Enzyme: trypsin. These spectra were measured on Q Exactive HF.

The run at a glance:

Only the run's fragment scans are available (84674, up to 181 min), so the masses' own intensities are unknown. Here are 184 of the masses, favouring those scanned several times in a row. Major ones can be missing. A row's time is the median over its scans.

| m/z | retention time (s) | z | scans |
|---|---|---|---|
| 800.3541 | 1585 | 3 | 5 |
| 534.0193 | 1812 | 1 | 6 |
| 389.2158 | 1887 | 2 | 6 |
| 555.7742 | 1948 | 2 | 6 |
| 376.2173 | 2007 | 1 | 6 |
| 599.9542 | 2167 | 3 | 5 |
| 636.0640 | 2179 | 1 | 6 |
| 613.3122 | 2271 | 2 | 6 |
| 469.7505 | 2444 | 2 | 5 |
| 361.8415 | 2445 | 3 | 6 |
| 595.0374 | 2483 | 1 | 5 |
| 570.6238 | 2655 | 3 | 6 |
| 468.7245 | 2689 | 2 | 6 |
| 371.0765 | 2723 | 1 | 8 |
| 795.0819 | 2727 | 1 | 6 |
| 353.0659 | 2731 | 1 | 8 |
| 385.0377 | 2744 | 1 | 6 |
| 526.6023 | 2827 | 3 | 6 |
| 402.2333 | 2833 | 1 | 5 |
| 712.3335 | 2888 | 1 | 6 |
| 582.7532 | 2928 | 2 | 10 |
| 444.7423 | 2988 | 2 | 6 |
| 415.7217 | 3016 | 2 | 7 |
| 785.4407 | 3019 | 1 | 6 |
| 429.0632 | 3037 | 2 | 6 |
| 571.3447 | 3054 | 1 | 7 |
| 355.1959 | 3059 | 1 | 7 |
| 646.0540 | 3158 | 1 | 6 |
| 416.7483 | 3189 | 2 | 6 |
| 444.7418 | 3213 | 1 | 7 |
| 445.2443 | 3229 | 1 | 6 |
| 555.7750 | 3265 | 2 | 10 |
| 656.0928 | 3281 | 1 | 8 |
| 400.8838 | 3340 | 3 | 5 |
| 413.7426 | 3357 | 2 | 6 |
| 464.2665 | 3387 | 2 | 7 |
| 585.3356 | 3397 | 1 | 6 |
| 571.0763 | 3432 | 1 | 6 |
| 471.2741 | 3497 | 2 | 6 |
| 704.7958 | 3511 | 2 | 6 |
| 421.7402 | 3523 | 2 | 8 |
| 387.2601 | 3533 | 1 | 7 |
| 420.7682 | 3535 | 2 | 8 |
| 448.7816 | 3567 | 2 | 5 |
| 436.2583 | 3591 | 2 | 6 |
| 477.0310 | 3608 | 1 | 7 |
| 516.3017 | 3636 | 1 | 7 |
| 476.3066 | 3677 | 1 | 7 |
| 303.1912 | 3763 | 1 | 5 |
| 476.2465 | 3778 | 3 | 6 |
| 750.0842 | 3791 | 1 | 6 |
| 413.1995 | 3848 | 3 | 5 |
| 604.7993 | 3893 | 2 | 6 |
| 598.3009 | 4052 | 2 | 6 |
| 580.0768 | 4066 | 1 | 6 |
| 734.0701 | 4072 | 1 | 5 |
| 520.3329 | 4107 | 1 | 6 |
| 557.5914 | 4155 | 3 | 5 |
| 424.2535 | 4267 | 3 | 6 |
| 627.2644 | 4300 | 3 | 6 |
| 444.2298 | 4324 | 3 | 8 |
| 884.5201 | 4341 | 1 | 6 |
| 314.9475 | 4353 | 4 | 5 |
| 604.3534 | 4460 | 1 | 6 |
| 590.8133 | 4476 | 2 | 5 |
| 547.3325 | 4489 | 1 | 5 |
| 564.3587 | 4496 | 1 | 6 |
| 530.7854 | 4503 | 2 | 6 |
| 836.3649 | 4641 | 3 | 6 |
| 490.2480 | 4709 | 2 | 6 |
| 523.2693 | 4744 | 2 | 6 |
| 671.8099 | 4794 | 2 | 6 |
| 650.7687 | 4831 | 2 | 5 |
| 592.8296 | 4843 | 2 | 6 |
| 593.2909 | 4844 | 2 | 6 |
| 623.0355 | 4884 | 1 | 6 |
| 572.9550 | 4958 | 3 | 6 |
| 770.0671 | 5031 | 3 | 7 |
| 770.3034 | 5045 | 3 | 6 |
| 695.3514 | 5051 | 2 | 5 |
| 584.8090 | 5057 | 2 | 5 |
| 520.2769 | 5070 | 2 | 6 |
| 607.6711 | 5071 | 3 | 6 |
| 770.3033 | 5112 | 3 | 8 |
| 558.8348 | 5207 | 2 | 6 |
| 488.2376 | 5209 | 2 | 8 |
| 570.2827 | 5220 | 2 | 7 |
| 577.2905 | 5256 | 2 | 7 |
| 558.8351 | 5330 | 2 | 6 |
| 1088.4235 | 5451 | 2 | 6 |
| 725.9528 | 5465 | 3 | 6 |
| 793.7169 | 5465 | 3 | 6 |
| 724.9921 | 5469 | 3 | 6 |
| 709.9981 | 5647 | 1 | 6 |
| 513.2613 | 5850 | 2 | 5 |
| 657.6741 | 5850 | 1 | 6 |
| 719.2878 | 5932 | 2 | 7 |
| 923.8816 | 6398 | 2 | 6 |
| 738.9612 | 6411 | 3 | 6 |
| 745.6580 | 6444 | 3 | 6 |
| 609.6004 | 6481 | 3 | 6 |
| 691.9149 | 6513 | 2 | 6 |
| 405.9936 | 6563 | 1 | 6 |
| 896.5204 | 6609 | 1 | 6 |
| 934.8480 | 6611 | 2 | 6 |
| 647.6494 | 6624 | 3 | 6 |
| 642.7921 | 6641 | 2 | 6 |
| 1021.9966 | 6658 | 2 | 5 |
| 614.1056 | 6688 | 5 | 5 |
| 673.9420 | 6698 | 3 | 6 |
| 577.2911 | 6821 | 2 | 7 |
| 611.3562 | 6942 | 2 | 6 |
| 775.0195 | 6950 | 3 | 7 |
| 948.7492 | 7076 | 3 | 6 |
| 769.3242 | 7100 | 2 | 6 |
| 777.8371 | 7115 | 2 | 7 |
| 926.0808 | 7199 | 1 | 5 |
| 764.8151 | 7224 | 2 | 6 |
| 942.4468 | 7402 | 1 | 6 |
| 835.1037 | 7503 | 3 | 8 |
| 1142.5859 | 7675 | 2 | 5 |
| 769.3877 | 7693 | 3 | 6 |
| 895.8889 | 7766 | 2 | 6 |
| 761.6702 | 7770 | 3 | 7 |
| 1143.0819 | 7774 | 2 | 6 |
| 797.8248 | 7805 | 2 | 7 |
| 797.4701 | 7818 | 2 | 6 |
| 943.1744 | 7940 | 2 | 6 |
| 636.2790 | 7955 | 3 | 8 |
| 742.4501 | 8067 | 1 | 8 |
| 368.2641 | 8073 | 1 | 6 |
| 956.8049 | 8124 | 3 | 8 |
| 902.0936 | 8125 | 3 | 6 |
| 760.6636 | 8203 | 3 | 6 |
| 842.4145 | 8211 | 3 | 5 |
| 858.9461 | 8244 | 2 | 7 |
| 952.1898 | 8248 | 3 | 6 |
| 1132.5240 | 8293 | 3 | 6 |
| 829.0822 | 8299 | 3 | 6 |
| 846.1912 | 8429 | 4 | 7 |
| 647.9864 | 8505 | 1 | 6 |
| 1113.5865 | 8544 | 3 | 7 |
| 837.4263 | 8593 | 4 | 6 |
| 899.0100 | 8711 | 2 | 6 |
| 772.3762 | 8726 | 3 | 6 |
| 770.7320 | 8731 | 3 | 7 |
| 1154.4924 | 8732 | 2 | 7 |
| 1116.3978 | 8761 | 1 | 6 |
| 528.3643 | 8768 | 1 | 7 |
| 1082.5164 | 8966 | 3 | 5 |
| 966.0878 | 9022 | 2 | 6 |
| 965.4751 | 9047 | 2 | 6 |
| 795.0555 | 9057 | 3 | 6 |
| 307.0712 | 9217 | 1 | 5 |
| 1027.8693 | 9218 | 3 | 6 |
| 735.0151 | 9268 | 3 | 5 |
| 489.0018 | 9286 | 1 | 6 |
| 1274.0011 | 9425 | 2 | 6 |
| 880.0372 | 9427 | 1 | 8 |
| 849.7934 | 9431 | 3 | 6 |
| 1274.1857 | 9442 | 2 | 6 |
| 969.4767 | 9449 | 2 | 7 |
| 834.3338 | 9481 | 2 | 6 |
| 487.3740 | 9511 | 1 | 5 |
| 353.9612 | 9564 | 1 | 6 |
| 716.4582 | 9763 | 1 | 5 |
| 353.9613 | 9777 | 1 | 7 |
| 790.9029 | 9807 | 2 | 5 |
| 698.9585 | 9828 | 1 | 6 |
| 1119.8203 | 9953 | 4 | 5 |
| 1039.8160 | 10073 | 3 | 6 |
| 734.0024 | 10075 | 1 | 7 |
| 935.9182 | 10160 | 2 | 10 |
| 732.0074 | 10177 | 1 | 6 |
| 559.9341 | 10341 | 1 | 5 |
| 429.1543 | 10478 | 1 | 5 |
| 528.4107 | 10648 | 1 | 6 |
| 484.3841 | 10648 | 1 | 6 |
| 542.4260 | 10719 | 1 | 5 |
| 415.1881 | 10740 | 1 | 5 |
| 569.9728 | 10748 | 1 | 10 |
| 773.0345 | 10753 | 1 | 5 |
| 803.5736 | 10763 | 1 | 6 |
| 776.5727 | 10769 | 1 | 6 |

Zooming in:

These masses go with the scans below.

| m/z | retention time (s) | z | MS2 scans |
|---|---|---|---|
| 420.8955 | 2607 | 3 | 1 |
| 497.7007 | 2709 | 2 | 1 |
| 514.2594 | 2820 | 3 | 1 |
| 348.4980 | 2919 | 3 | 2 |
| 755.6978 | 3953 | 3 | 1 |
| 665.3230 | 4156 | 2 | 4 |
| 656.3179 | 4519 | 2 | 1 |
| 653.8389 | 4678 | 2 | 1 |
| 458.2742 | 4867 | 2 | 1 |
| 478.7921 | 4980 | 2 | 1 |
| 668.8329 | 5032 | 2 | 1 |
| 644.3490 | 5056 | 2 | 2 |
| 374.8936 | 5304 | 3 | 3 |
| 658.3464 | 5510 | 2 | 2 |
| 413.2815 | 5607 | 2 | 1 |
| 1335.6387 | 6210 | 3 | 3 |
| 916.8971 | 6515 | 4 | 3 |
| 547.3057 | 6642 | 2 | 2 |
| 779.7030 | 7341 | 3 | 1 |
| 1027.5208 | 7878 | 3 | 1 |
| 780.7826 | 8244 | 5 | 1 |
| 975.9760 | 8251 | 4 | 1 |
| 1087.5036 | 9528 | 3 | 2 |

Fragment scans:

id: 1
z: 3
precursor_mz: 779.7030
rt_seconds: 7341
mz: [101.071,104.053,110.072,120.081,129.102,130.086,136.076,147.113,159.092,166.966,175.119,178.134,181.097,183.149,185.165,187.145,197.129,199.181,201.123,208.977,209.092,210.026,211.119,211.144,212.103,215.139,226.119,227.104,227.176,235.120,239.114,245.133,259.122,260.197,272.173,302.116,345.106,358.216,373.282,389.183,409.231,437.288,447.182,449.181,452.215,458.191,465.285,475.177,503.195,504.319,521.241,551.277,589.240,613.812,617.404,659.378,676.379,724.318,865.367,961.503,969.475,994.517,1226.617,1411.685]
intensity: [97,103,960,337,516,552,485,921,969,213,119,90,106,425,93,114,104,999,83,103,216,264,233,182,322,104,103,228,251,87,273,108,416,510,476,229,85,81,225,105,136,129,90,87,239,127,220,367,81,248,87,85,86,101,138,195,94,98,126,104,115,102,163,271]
Sequence: unknown

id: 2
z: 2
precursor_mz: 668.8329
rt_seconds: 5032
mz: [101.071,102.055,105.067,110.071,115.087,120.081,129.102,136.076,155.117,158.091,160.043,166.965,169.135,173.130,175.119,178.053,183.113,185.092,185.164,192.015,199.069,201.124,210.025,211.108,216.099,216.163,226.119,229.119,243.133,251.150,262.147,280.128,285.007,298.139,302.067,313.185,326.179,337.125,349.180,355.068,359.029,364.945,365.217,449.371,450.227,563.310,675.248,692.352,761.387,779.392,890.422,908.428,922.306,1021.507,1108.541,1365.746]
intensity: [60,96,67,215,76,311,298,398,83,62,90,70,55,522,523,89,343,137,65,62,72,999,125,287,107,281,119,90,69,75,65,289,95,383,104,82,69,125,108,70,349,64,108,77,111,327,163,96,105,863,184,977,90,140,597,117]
Sequence: EVSIESELTSSR (99%)
Assignments:
mz,ion
102.055,a1
158.091,y1-NH3
175.119,y1
201.124,a2
211.108,b2-H2O
229.119,b2
243.133,IE internal
262.147,y2
298.139,b3-H2O
349.180,y3
450.227,y4
563.310,y5
692.352,y6
779.392,y7
890.422,y8-H2O
908.428,y8
1021.507,y9
1108.541,y10

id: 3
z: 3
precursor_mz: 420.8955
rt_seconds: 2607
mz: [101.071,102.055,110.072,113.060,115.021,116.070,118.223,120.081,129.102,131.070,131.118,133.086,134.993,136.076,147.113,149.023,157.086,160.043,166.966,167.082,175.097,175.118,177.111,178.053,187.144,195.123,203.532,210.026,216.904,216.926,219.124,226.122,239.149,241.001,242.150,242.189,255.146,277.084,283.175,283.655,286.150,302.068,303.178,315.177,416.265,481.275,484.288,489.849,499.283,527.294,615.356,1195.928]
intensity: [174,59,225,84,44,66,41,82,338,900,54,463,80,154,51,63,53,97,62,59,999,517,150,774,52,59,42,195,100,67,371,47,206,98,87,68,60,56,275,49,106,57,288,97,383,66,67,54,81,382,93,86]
Sequence: KLQEM[+15.9949]AQIQR (99%)
Assignments:
mz,ion
101.071,immonium Q
102.055,immonium E
175.118,y1
177.111,b3-NH3²⁺
242.189,b2
286.150,y2-NH3
303.178,y2
416.265,y3
481.275,b4-H2O
499.283,b4
527.294,y4-NH3
615.356,y5

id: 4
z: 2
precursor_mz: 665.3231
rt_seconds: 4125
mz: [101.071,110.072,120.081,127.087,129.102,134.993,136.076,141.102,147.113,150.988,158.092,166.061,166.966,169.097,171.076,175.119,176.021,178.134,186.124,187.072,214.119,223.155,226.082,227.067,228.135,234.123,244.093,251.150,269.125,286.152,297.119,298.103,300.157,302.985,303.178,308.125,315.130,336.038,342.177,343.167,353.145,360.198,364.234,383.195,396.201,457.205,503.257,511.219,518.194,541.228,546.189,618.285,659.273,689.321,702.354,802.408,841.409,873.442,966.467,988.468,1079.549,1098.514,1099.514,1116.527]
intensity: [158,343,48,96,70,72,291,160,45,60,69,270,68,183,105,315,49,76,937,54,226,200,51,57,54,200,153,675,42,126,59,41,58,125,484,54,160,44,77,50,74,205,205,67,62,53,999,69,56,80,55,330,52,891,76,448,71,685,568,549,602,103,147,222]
Sequence: NVQDAIADAEQR (99%)
Assignments:
mz,ion
101.071,immonium Q
158.092,y1-NH3
175.119,y1
186.124,a2
187.072,DA internal
214.119,b2
228.135,VQ internal
244.093,QD internal
286.152,y2-NH3
300.157,DAI internal
303.178,y2
315.130,QDA internal
342.177,b3
457.205,b4
503.257,y4
511.219,b5-NH3
618.285,y5
689.321,y6
802.408,y7
873.442,y8
988.468,y9
1098.514,y10-H2O
1116.527,y10
Looks chimeric with: IHLYTLNDNAR, charge 2, m/z 665.35; its peaks: b2 251.150, y3 360.198, b3 364.234, y6 702.354, y8 966.467, y9 1079.549

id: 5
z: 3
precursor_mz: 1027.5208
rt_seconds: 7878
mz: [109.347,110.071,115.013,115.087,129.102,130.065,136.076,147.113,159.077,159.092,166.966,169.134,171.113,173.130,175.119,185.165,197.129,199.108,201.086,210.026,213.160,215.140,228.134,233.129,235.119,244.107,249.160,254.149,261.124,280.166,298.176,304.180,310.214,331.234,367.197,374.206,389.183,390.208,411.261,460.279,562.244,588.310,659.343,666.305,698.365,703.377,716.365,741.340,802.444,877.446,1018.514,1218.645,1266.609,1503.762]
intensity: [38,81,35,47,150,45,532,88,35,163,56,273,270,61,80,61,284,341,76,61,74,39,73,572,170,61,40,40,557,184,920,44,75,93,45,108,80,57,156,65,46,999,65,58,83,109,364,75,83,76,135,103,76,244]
Sequence: TPVLSAEASTGDTPHLGEVTVSEVGWEALK (90%)
Assignments:
mz,ion
110.071,immonium H
129.102,y1-H2O
147.113,y1
159.092,immonium W
171.113,a2
199.108,b2
280.166,b3-H2O
298.176,b3
310.214,PVL internal
331.234,y3
411.261,b4
460.279,y4
659.343,y12²⁺
698.365,b7
703.377,y6
802.444,y7
877.446,y16²⁺
1018.514,y9
1218.645,y11
1503.762,y14

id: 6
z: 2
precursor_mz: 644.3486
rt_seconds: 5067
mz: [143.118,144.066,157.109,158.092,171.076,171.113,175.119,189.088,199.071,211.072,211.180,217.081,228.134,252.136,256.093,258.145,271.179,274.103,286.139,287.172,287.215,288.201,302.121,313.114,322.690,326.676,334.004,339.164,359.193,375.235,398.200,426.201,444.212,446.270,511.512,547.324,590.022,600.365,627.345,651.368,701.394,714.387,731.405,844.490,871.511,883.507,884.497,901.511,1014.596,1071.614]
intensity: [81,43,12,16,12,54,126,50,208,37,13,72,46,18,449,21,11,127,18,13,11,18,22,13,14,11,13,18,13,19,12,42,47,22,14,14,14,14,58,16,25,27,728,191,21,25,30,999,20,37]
Sequence: DTGLGLSPTASLR (99%)
Assignments:
mz,ion
143.118,GL-CO internal
157.109,y1-H2O
158.092,y1-NH3
171.113,GL internal
175.119,y1
189.088,a2
199.071,b2-H2O
217.081,b2
228.134,GLG internal
256.093,b3-H2O
258.145,GLS internal
271.179,y2-NH3
274.103,b3
286.139,SPT internal
288.201,y2
322.690,y6²⁺
375.235,y3
426.201,b5-H2O
444.212,b5
446.270,y4
547.324,y5
627.345,y6-NH3
714.387,y7-NH3
731.405,y7
844.490,y8
883.507,y9-H2O
901.511,y9
1014.596,y10
1071.614,y11

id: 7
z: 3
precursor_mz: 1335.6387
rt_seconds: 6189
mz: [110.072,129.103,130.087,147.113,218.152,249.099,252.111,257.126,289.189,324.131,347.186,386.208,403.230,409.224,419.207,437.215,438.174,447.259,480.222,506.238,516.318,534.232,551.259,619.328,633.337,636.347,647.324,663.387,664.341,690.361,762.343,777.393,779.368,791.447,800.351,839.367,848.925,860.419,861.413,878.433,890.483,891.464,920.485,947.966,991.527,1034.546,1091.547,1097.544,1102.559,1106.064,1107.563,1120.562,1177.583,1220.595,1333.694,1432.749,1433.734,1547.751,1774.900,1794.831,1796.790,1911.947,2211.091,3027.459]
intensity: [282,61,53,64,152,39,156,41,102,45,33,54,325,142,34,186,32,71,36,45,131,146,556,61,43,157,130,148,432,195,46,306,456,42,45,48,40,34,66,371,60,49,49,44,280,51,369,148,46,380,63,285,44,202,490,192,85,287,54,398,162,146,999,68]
Sequence: YVAQANSWSLEELCLEVNVTTSQGATLDACSFGVTGLK (25%); or none of these (75%)
Assignments:
mz,ion
129.103,y1-H2O
130.087,y1-NH3
147.113,y1
619.328,a6
647.324,b6
791.447,y8-NH3
878.433,y18²⁺
1097.544,y11
1102.559,b10-H2O
1120.562,b10

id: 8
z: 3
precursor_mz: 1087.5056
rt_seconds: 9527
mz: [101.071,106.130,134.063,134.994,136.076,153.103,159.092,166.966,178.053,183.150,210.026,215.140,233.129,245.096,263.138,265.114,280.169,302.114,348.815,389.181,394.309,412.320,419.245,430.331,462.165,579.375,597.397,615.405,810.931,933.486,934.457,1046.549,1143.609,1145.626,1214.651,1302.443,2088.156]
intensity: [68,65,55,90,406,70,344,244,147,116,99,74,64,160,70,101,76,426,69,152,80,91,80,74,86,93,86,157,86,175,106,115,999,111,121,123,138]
Sequence: NDYSYWLSTPEPMPM[+15.9949]SMAPITGENIRPF (15%); or NDYSYWLSTPEPM[+15.9949]PMSMAPITGENIRPF (15%); or NDYSYWLSTPEPMPMSM[+15.9949]APITGENIRPF (10%); or NDYSYWLSTPEPMP[+15.9949]MSMAPITGENIRPF (5%); or none of these (55%)
Assignments for the first candidate:
mz,ion
136.076,immonium Y
159.092,immonium W
215.140,IT internal
245.096,PM[+15.9949] internal
263.138,y2
419.245,y3
462.165,b4-H2O
933.486,y8
1046.549,y9
1143.609,y10
1214.651,y11

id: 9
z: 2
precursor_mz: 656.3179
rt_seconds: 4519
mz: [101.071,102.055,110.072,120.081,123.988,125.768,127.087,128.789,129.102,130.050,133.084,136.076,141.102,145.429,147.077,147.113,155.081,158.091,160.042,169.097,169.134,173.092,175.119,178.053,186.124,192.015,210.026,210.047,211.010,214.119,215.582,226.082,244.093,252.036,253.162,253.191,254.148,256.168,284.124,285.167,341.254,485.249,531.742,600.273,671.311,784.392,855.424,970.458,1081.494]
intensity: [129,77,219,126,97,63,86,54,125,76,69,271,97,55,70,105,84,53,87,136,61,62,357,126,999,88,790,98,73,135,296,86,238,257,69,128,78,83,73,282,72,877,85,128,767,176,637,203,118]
Against scan 4, the neutral mass is about 18.01 Da lighter. Recurring here: scan 4's b2 and y1. Shifted by that mass: that scan's y4 to 485.249, y5 to 600.273, y6 to 671.311, y7 to 784.392, y8 to 855.424.
Sequence: NVQDAIADAE[-18.0106]QR (70%); or none of these (30%)
Assignments:
mz,ion
101.071,immonium Q
158.091,y1-NH3
175.119,y1
186.124,a2
214.119,b2
244.093,QD internal
256.168,AIA internal
285.167,y2-H2O
485.249,y4
600.273,y5
671.311,y6
784.392,y7
855.424,y8
970.458,y9
1081.494,y10-NH3

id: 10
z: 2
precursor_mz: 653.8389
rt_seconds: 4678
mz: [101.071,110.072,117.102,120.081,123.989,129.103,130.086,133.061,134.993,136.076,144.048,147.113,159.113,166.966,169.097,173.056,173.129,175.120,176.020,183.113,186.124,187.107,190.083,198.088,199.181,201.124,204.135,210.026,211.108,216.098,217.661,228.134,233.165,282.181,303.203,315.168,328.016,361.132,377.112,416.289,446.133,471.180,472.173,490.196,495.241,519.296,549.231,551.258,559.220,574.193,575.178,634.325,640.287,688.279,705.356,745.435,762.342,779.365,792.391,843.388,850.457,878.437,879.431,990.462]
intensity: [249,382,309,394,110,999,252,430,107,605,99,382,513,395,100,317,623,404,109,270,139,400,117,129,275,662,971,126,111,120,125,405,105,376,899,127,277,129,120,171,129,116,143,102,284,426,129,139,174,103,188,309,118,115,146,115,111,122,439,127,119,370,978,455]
Sequence: LSVQSSADCIVGK (90%)
Assignments:
mz,ion
101.071,immonium Q
129.103,y1-H2O
130.086,y1-NH3
147.113,y1
173.129,a2
183.113,b2-H2O
186.124,y2-H2O
187.107,y2-NH3
198.088,QS-H2O internal
201.124,b2
204.135,y2
216.098,QS internal
228.134,VQ internal
282.181,b3-H2O
303.203,y3
315.168,SVQ internal
377.112,SADC internal
416.289,y4
495.241,y10-H2O²⁺
519.296,y5
634.325,y6
705.356,y7
792.391,y8
879.431,y9
990.462,y10-NH3

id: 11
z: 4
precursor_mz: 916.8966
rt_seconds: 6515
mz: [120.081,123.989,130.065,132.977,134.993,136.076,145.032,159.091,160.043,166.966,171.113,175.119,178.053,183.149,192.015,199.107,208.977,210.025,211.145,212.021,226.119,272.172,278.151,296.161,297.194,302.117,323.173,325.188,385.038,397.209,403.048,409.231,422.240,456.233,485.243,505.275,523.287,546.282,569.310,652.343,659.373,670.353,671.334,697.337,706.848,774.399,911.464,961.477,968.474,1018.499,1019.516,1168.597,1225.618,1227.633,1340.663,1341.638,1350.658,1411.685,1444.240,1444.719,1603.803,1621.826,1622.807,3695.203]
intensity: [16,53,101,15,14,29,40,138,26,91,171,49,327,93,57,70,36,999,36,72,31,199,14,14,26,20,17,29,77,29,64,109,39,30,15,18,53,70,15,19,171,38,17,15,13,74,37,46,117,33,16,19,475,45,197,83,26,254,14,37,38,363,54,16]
Sequence: no peptide assigned

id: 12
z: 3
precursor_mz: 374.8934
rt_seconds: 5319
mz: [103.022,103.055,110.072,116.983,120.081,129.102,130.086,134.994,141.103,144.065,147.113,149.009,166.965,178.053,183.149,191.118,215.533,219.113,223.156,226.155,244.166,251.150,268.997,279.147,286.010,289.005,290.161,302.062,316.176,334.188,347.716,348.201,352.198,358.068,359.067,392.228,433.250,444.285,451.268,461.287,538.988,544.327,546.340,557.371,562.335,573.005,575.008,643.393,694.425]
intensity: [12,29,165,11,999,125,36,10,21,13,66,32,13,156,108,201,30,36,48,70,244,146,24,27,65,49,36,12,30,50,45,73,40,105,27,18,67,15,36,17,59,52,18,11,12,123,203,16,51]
Sequence: FAPIHLTVPK (90%)
Assignments:
mz,ion
110.072,immonium H
120.081,immonium F
129.102,y1-H2O
130.086,y1-NH3
147.113,y1
191.118,a2
219.113,b2
223.156,IH-CO internal
226.155,y2-H2O
244.166,y2
251.150,IH internal
334.188,HLT-H2O internal
347.716,y6²⁺
348.201,PIH internal
352.198,HLT internal
444.285,y4
451.268,HLTV internal
461.287,PIHL internal
557.371,y5
562.335,PIHLT internal
694.425,y6

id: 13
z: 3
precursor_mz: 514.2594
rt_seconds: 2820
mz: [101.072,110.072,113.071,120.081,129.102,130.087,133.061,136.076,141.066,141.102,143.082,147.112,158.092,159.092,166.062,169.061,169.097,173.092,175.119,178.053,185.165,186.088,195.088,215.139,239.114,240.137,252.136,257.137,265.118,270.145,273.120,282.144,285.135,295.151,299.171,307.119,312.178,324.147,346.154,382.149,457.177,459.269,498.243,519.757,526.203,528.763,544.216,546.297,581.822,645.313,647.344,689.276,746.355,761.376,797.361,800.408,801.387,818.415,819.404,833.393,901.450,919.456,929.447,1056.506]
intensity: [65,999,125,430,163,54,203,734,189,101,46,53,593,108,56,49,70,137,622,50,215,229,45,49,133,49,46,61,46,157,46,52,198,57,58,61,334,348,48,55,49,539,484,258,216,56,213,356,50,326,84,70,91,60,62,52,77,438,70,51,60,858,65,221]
Sequence: NALWHTGNTSGQVR (99%)
Assignments:
mz,ion
101.072,immonium Q
110.072,immonium H
158.092,a2
159.092,immonium W
169.061,b2-NH3
175.119,y1
186.088,b2
239.114,HT internal
273.120,TGN internal
282.144,b3-NH3
299.171,b3
324.147,WH internal
459.269,y4
498.243,b9²⁺
519.757,y10-H2O²⁺
528.763,y10²⁺
546.297,y5
647.344,y6
761.376,y7
800.408,y8-H2O
801.387,y8-NH3
818.415,y8
901.450,y9-H2O
919.456,y9
1056.506,y10
Looks chimeric with: HFDGSYSTFGEHR, charge 3, m/z 513.89; its peaks: b2 285.135, y2 312.178, b5 544.216, y5 645.313, y6 746.355, y7 833.393

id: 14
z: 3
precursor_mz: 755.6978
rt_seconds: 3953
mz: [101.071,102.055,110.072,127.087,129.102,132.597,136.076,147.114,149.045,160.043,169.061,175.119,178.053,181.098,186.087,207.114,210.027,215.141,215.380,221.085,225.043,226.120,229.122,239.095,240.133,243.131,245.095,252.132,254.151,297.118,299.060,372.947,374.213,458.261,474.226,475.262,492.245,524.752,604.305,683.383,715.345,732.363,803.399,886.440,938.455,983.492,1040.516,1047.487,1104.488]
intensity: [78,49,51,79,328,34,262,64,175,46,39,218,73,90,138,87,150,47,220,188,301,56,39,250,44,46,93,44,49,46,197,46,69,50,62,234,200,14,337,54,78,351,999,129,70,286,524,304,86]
Sequence: AYKEELEGQLGPM[+15.9949]AQETQAR (98%)
Assignments:
mz,ion
101.071,immonium Q
102.055,immonium E
136.076,immonium Y
175.119,y1
186.087,GQ internal
207.114,a2
243.131,EL internal
245.095,PM[+15.9949] internal
374.213,y3
475.262,y4
492.245,b4
524.752,b9²⁺
604.305,y5
732.363,y6
803.399,y7
886.440,y8-CH4SO
983.492,y9-CH4SO
1040.516,y10-CH4SO
1047.487,y9

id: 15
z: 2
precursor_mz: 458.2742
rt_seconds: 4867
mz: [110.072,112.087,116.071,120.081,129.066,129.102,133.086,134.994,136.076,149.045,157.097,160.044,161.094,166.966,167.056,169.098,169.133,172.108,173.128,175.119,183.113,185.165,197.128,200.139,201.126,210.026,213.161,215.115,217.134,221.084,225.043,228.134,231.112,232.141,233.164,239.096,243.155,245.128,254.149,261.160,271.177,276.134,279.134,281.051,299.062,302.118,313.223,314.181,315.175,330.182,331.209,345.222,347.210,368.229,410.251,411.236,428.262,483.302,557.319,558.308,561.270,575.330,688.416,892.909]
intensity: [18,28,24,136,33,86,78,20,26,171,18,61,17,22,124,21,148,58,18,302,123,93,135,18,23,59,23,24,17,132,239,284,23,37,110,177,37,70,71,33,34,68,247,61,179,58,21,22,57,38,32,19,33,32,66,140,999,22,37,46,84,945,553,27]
Sequence: AGVIFPVGR (95%)
Assignments:
mz,ion
112.087,immonium R-NH3
120.081,immonium F
129.066,b2
129.102,GV-CO internal
157.097,GV internal
169.133,PV-CO internal
175.119,y1
185.165,VI-CO internal
197.128,PV internal
200.139,a3
213.161,VI internal
215.115,y2-NH3
217.134,FP-CO internal
228.134,b3
232.141,y2
233.164,IF-CO internal
245.128,FP internal
254.149,PVG internal
261.160,IF internal
314.181,y3-NH3
331.209,y3
410.251,y4-H2O
411.236,y4-NH3
428.262,y4
558.308,y5-NH3
575.330,y5
688.416,y6

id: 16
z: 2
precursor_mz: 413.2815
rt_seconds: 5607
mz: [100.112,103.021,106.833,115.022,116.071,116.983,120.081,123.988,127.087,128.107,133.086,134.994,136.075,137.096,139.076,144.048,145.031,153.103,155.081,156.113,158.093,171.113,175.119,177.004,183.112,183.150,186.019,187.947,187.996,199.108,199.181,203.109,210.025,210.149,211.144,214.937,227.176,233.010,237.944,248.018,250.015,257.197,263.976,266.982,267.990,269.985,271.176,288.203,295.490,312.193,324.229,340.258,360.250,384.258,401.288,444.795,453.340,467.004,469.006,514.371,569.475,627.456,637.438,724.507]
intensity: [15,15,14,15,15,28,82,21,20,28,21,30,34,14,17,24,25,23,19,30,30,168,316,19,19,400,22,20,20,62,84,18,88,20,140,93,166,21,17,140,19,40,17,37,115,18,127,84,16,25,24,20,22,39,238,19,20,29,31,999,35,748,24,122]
Sequence: TPILLLR (99%)
Assignments:
mz,ion
158.093,y1-NH3
171.113,a2
175.119,y1
183.150,PI-CO internal
199.108,b2
199.181,IL-CO internal
211.144,PI internal
227.176,IL internal
271.176,y2-NH3
288.203,y2
312.193,b3
324.229,PIL internal
340.258,ILL internal
384.258,y3-NH3
401.288,y3
453.340,ILLL internal
514.371,y4
627.456,y5
724.507,y6

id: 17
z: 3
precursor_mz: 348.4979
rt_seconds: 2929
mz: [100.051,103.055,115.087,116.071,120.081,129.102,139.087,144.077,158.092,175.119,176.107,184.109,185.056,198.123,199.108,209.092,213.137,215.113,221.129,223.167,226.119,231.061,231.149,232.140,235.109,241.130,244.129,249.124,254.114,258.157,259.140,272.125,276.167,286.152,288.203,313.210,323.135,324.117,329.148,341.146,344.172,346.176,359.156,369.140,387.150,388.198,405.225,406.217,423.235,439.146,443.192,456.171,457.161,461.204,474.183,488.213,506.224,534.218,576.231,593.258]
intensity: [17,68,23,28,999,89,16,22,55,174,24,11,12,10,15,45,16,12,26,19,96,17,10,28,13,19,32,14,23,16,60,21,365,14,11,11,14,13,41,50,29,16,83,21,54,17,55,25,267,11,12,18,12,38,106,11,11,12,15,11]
Sequence: DKDDFFTR (99%)
Assignments:
mz,ion
120.081,immonium F
158.092,y1-NH3
175.119,y1
221.129,FT-CO internal
226.119,b2-H2O
231.061,DD internal
244.129,b2
249.124,FT internal
258.157,y2-H2O
259.140,y2-NH3
276.167,y2
341.146,b3-H2O
359.156,b3
405.225,y3-H2O
423.235,y3
456.171,b4-H2O
457.161,b4-NH3
474.183,b4
506.224,KDDF internal

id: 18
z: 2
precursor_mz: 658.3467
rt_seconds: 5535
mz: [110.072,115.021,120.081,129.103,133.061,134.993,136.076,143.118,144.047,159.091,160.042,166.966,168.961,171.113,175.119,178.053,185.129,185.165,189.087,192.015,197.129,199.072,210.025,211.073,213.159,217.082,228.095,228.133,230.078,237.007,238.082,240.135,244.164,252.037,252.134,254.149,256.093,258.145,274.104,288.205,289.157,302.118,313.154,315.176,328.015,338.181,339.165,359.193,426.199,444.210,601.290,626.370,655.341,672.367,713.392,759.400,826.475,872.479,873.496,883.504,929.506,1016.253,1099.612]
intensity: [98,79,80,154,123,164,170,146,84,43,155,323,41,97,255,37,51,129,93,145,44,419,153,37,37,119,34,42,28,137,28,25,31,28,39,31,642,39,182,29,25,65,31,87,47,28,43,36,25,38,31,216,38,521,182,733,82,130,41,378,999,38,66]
Against scan 6, this peptide measures about 28.00 Da heavier. Shared peaks include scan 6's b2, b3, b5, y1 and y2. Shifted by that mass: scan 6's y7 to 759.400, y8 to 872.479, y9 to 929.506, y11 to 1099.612.
Sequence: DTGLGLSPTAS[+27.9949]LR (50%); or DTGLGLSPT[+27.9949]ASLR (40%)
Assignments for the first candidate:
mz,ion
143.118,GL-CO internal
171.113,GL internal
175.119,y1
189.087,a2
199.072,b2-H2O
217.082,b2
228.133,GLG internal
240.135,GLS-H2O internal
256.093,b3-H2O
258.145,GLS internal
274.104,b3
288.205,y2
426.199,b5-H2O
444.210,b5
655.341,y6-NH3
672.367,y6
759.400,y7
872.479,y8
929.506,y9
1099.612,y11

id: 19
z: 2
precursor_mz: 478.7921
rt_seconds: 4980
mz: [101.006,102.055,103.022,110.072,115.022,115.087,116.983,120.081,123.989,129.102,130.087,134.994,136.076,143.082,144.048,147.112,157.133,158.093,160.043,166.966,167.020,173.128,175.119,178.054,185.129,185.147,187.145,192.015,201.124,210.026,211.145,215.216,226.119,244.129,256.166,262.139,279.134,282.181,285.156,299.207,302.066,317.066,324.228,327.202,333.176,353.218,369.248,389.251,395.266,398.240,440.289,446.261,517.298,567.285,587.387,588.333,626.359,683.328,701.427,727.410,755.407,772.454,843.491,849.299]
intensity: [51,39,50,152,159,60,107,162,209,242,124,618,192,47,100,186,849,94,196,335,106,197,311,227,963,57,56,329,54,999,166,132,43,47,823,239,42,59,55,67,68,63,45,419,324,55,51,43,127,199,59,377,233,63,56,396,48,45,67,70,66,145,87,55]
Sequence: IAALAALADK (99%)
Assignments:
mz,ion
115.087,AA-CO internal
129.102,y1-H2O
130.087,y1-NH3
143.082,AA internal
147.112,y1
157.133,a2
185.129,b2
244.129,y2-H2O
256.166,b3
262.139,y2
327.202,AALA internal
333.176,y3
369.248,b4
440.289,b5
446.261,y4
517.298,y5
588.333,y6
772.454,y8
843.491,y9

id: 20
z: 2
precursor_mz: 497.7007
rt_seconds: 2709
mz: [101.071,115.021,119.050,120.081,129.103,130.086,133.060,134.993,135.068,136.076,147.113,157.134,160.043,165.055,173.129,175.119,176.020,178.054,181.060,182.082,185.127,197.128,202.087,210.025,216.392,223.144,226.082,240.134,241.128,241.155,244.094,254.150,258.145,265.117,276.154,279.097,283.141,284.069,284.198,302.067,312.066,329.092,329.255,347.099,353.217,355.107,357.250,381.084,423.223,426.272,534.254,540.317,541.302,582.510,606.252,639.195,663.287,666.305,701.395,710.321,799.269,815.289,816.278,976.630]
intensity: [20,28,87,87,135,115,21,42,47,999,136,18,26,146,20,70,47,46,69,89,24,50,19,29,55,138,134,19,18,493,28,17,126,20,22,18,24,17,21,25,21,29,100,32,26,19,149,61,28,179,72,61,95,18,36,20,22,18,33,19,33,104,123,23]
Sequence: [-17.0265]-QNCDQFEK (90%)
Assignments:
mz,ion
101.071,immonium Q
120.081,immonium F
129.103,y1-H2O
130.086,y1-NH3
147.113,y1
226.082,b2
258.145,y2-H2O
276.154,y2
312.066,b3-NH3
329.092,b3
423.223,y3
534.254,y4-NH3
666.305,y5

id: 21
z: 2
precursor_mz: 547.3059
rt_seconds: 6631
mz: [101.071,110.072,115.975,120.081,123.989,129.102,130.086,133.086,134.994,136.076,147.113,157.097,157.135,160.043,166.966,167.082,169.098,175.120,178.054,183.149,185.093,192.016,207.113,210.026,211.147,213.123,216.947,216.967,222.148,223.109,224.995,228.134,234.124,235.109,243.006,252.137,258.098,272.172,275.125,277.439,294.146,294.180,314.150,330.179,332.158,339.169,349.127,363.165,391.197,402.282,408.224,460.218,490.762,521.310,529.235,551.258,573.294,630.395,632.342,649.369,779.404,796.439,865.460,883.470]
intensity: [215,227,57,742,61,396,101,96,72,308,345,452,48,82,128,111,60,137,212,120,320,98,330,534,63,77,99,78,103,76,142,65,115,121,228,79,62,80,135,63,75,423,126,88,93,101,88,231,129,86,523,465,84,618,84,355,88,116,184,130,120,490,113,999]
Sequence: IPSFQINFK (99%)
Assignments:
mz,ion
101.071,immonium Q
120.081,immonium F
129.102,y1-H2O
130.086,y1-NH3
147.113,y1
157.097,PS-CO internal
167.082,PS-H2O internal
183.149,a2
185.093,PS internal
207.113,SF-CO internal
211.147,b2
228.134,IN internal
235.109,SF internal
294.180,y2
363.165,SFQ internal
391.197,y3-NH3
408.224,y3
460.218,PSFQ internal
490.762,y8²⁺
521.310,y4
573.294,b5
632.342,y5-NH3
649.369,y5
779.404,y6-NH3
796.439,y6
865.460,y7-H2O
883.470,y7

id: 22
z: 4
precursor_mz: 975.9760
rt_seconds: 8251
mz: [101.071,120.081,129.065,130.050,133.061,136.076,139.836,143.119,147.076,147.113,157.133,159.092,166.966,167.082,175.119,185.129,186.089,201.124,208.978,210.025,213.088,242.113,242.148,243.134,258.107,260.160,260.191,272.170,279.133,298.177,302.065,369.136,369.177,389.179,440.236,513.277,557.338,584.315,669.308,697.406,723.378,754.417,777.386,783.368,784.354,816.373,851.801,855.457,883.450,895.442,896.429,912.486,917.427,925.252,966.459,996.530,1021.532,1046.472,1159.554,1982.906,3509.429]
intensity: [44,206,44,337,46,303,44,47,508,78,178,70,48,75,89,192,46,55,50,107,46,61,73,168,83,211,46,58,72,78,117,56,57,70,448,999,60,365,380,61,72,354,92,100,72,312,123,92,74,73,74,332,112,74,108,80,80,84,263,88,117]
Sequence: ALLEMQQTKMVLETFGGDGHARGDSVSQGTGLAPGSPR with an M+2 precursor (15%); or ALLEMQ[+0.9840]QTKMVLETFGGDGHARGDSVSQGTGLAPGSPR with an M+1 precursor (15%); or ALLEMQQ[+0.9840]TKMVLETFGGDGHARGDSVSQGTGLAPGSPR with an M+1 precursor (15%); or ALLEMQQTKMVLETFGGDGHARGDSVSQ[+0.9840]GTGLAPGSPR with an M+1 precursor (10%); or none of these (45%)
Assignments for the first candidate:
mz,ion
101.071,immonium Q
120.081,immonium F
157.133,a2
175.119,y1
185.129,b2
242.113,PGS internal
242.148,GLA internal
272.170,y2
513.277,y5
584.315,y6
697.406,y7
754.417,y8
855.457,y9
912.486,y10

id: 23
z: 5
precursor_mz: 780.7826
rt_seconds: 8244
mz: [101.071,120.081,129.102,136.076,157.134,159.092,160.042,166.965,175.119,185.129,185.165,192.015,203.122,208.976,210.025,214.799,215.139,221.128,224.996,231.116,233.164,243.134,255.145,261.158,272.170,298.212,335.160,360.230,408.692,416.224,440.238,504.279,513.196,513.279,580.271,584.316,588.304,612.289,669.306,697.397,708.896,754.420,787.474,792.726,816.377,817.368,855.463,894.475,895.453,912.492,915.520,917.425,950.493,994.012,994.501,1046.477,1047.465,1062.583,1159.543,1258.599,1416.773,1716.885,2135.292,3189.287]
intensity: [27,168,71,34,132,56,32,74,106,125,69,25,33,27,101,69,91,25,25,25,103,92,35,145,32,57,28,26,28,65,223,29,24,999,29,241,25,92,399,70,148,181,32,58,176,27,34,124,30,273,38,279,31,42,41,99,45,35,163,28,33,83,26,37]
Sequence: ALLEMQ[+0.9840]QTKMVLETFGGDGHARGDSVSQGTGLAPGSPR (30%); or ALLEMQQ[+0.9840]TKMVLETFGGDGHARGDSVSQGTGLAPGSPR (30%); or ALLEMQQTKMVLETFGGDGHARGDSVSQ[+0.9840]GTGLAPGSPR (15%); or ALLEMQQTKMVLETFGGDGHARGDSVSQGTGLAPGSPR with an M+1 precursor (15%)
Assignments for the first candidate:
mz,ion
101.071,immonium Q
120.081,immonium F
157.134,a2
175.119,y1
185.129,b2
203.122,MV-CO internal
215.139,LE-CO internal
231.116,MV internal
243.134,LE internal
255.145,y2-NH3
272.170,y2
298.212,b3
416.224,y4
513.279,y5
584.316,y6
588.304,b10²⁺
697.397,y7
754.420,y8
855.463,y9
894.475,y10-H2O
895.453,y10-NH3
912.492,y10

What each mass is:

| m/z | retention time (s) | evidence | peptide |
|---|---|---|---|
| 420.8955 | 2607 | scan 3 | KLQEM[+15.9949]AQIQR |
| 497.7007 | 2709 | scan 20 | [-17.0265]-QNCDQFEK |
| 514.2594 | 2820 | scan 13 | NALWHTGNTSGQVR |
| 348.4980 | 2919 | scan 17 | DKDDFFTR |
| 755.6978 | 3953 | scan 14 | AYKEELEGQLGPM[+15.9949]AQETQAR |
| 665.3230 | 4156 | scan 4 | NVQDAIADAEQR |
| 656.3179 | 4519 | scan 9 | NVQDAIADAE[-18.0106]QR (uncertain) |
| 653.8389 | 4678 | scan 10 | LSVQSSADCIVGK |
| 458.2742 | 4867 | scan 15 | AGVIFPVGR |
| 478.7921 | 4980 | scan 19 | IAALAALADK |
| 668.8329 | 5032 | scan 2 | EVSIESELTSSR |
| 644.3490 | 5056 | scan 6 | DTGLGLSPTASLR |
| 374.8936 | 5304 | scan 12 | FAPIHLTVPK |
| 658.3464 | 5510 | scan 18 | DTGLGLSPTAS[+27.9949]LR (site uncertain) |
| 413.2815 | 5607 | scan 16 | TPILLLR |
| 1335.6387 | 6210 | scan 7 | YVAQANSWSLEELCLEVNVTTSQGATLDACSFGVTGLK (only a guess) |
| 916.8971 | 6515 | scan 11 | unknown |
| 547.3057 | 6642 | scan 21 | IPSFQINFK |
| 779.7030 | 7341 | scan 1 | unknown |
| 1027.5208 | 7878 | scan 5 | TPVLSAEASTGDTPHLGEVTVSEVGWEALK |
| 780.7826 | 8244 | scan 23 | ALLEMQ[+0.9840]QTKMVLETFGGDGHARGDSVSQGTGLAPGSPR (uncertain) |
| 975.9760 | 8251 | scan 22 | ALLEMQQTKMVLETFGGDGHARGDSVSQGTGLAPGSPR with an M+2 precursor (only a guess) |
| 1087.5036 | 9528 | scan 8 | NDYSYWLSTPEPMPM[+15.9949]SMAPITGENIRPF (only a guess) |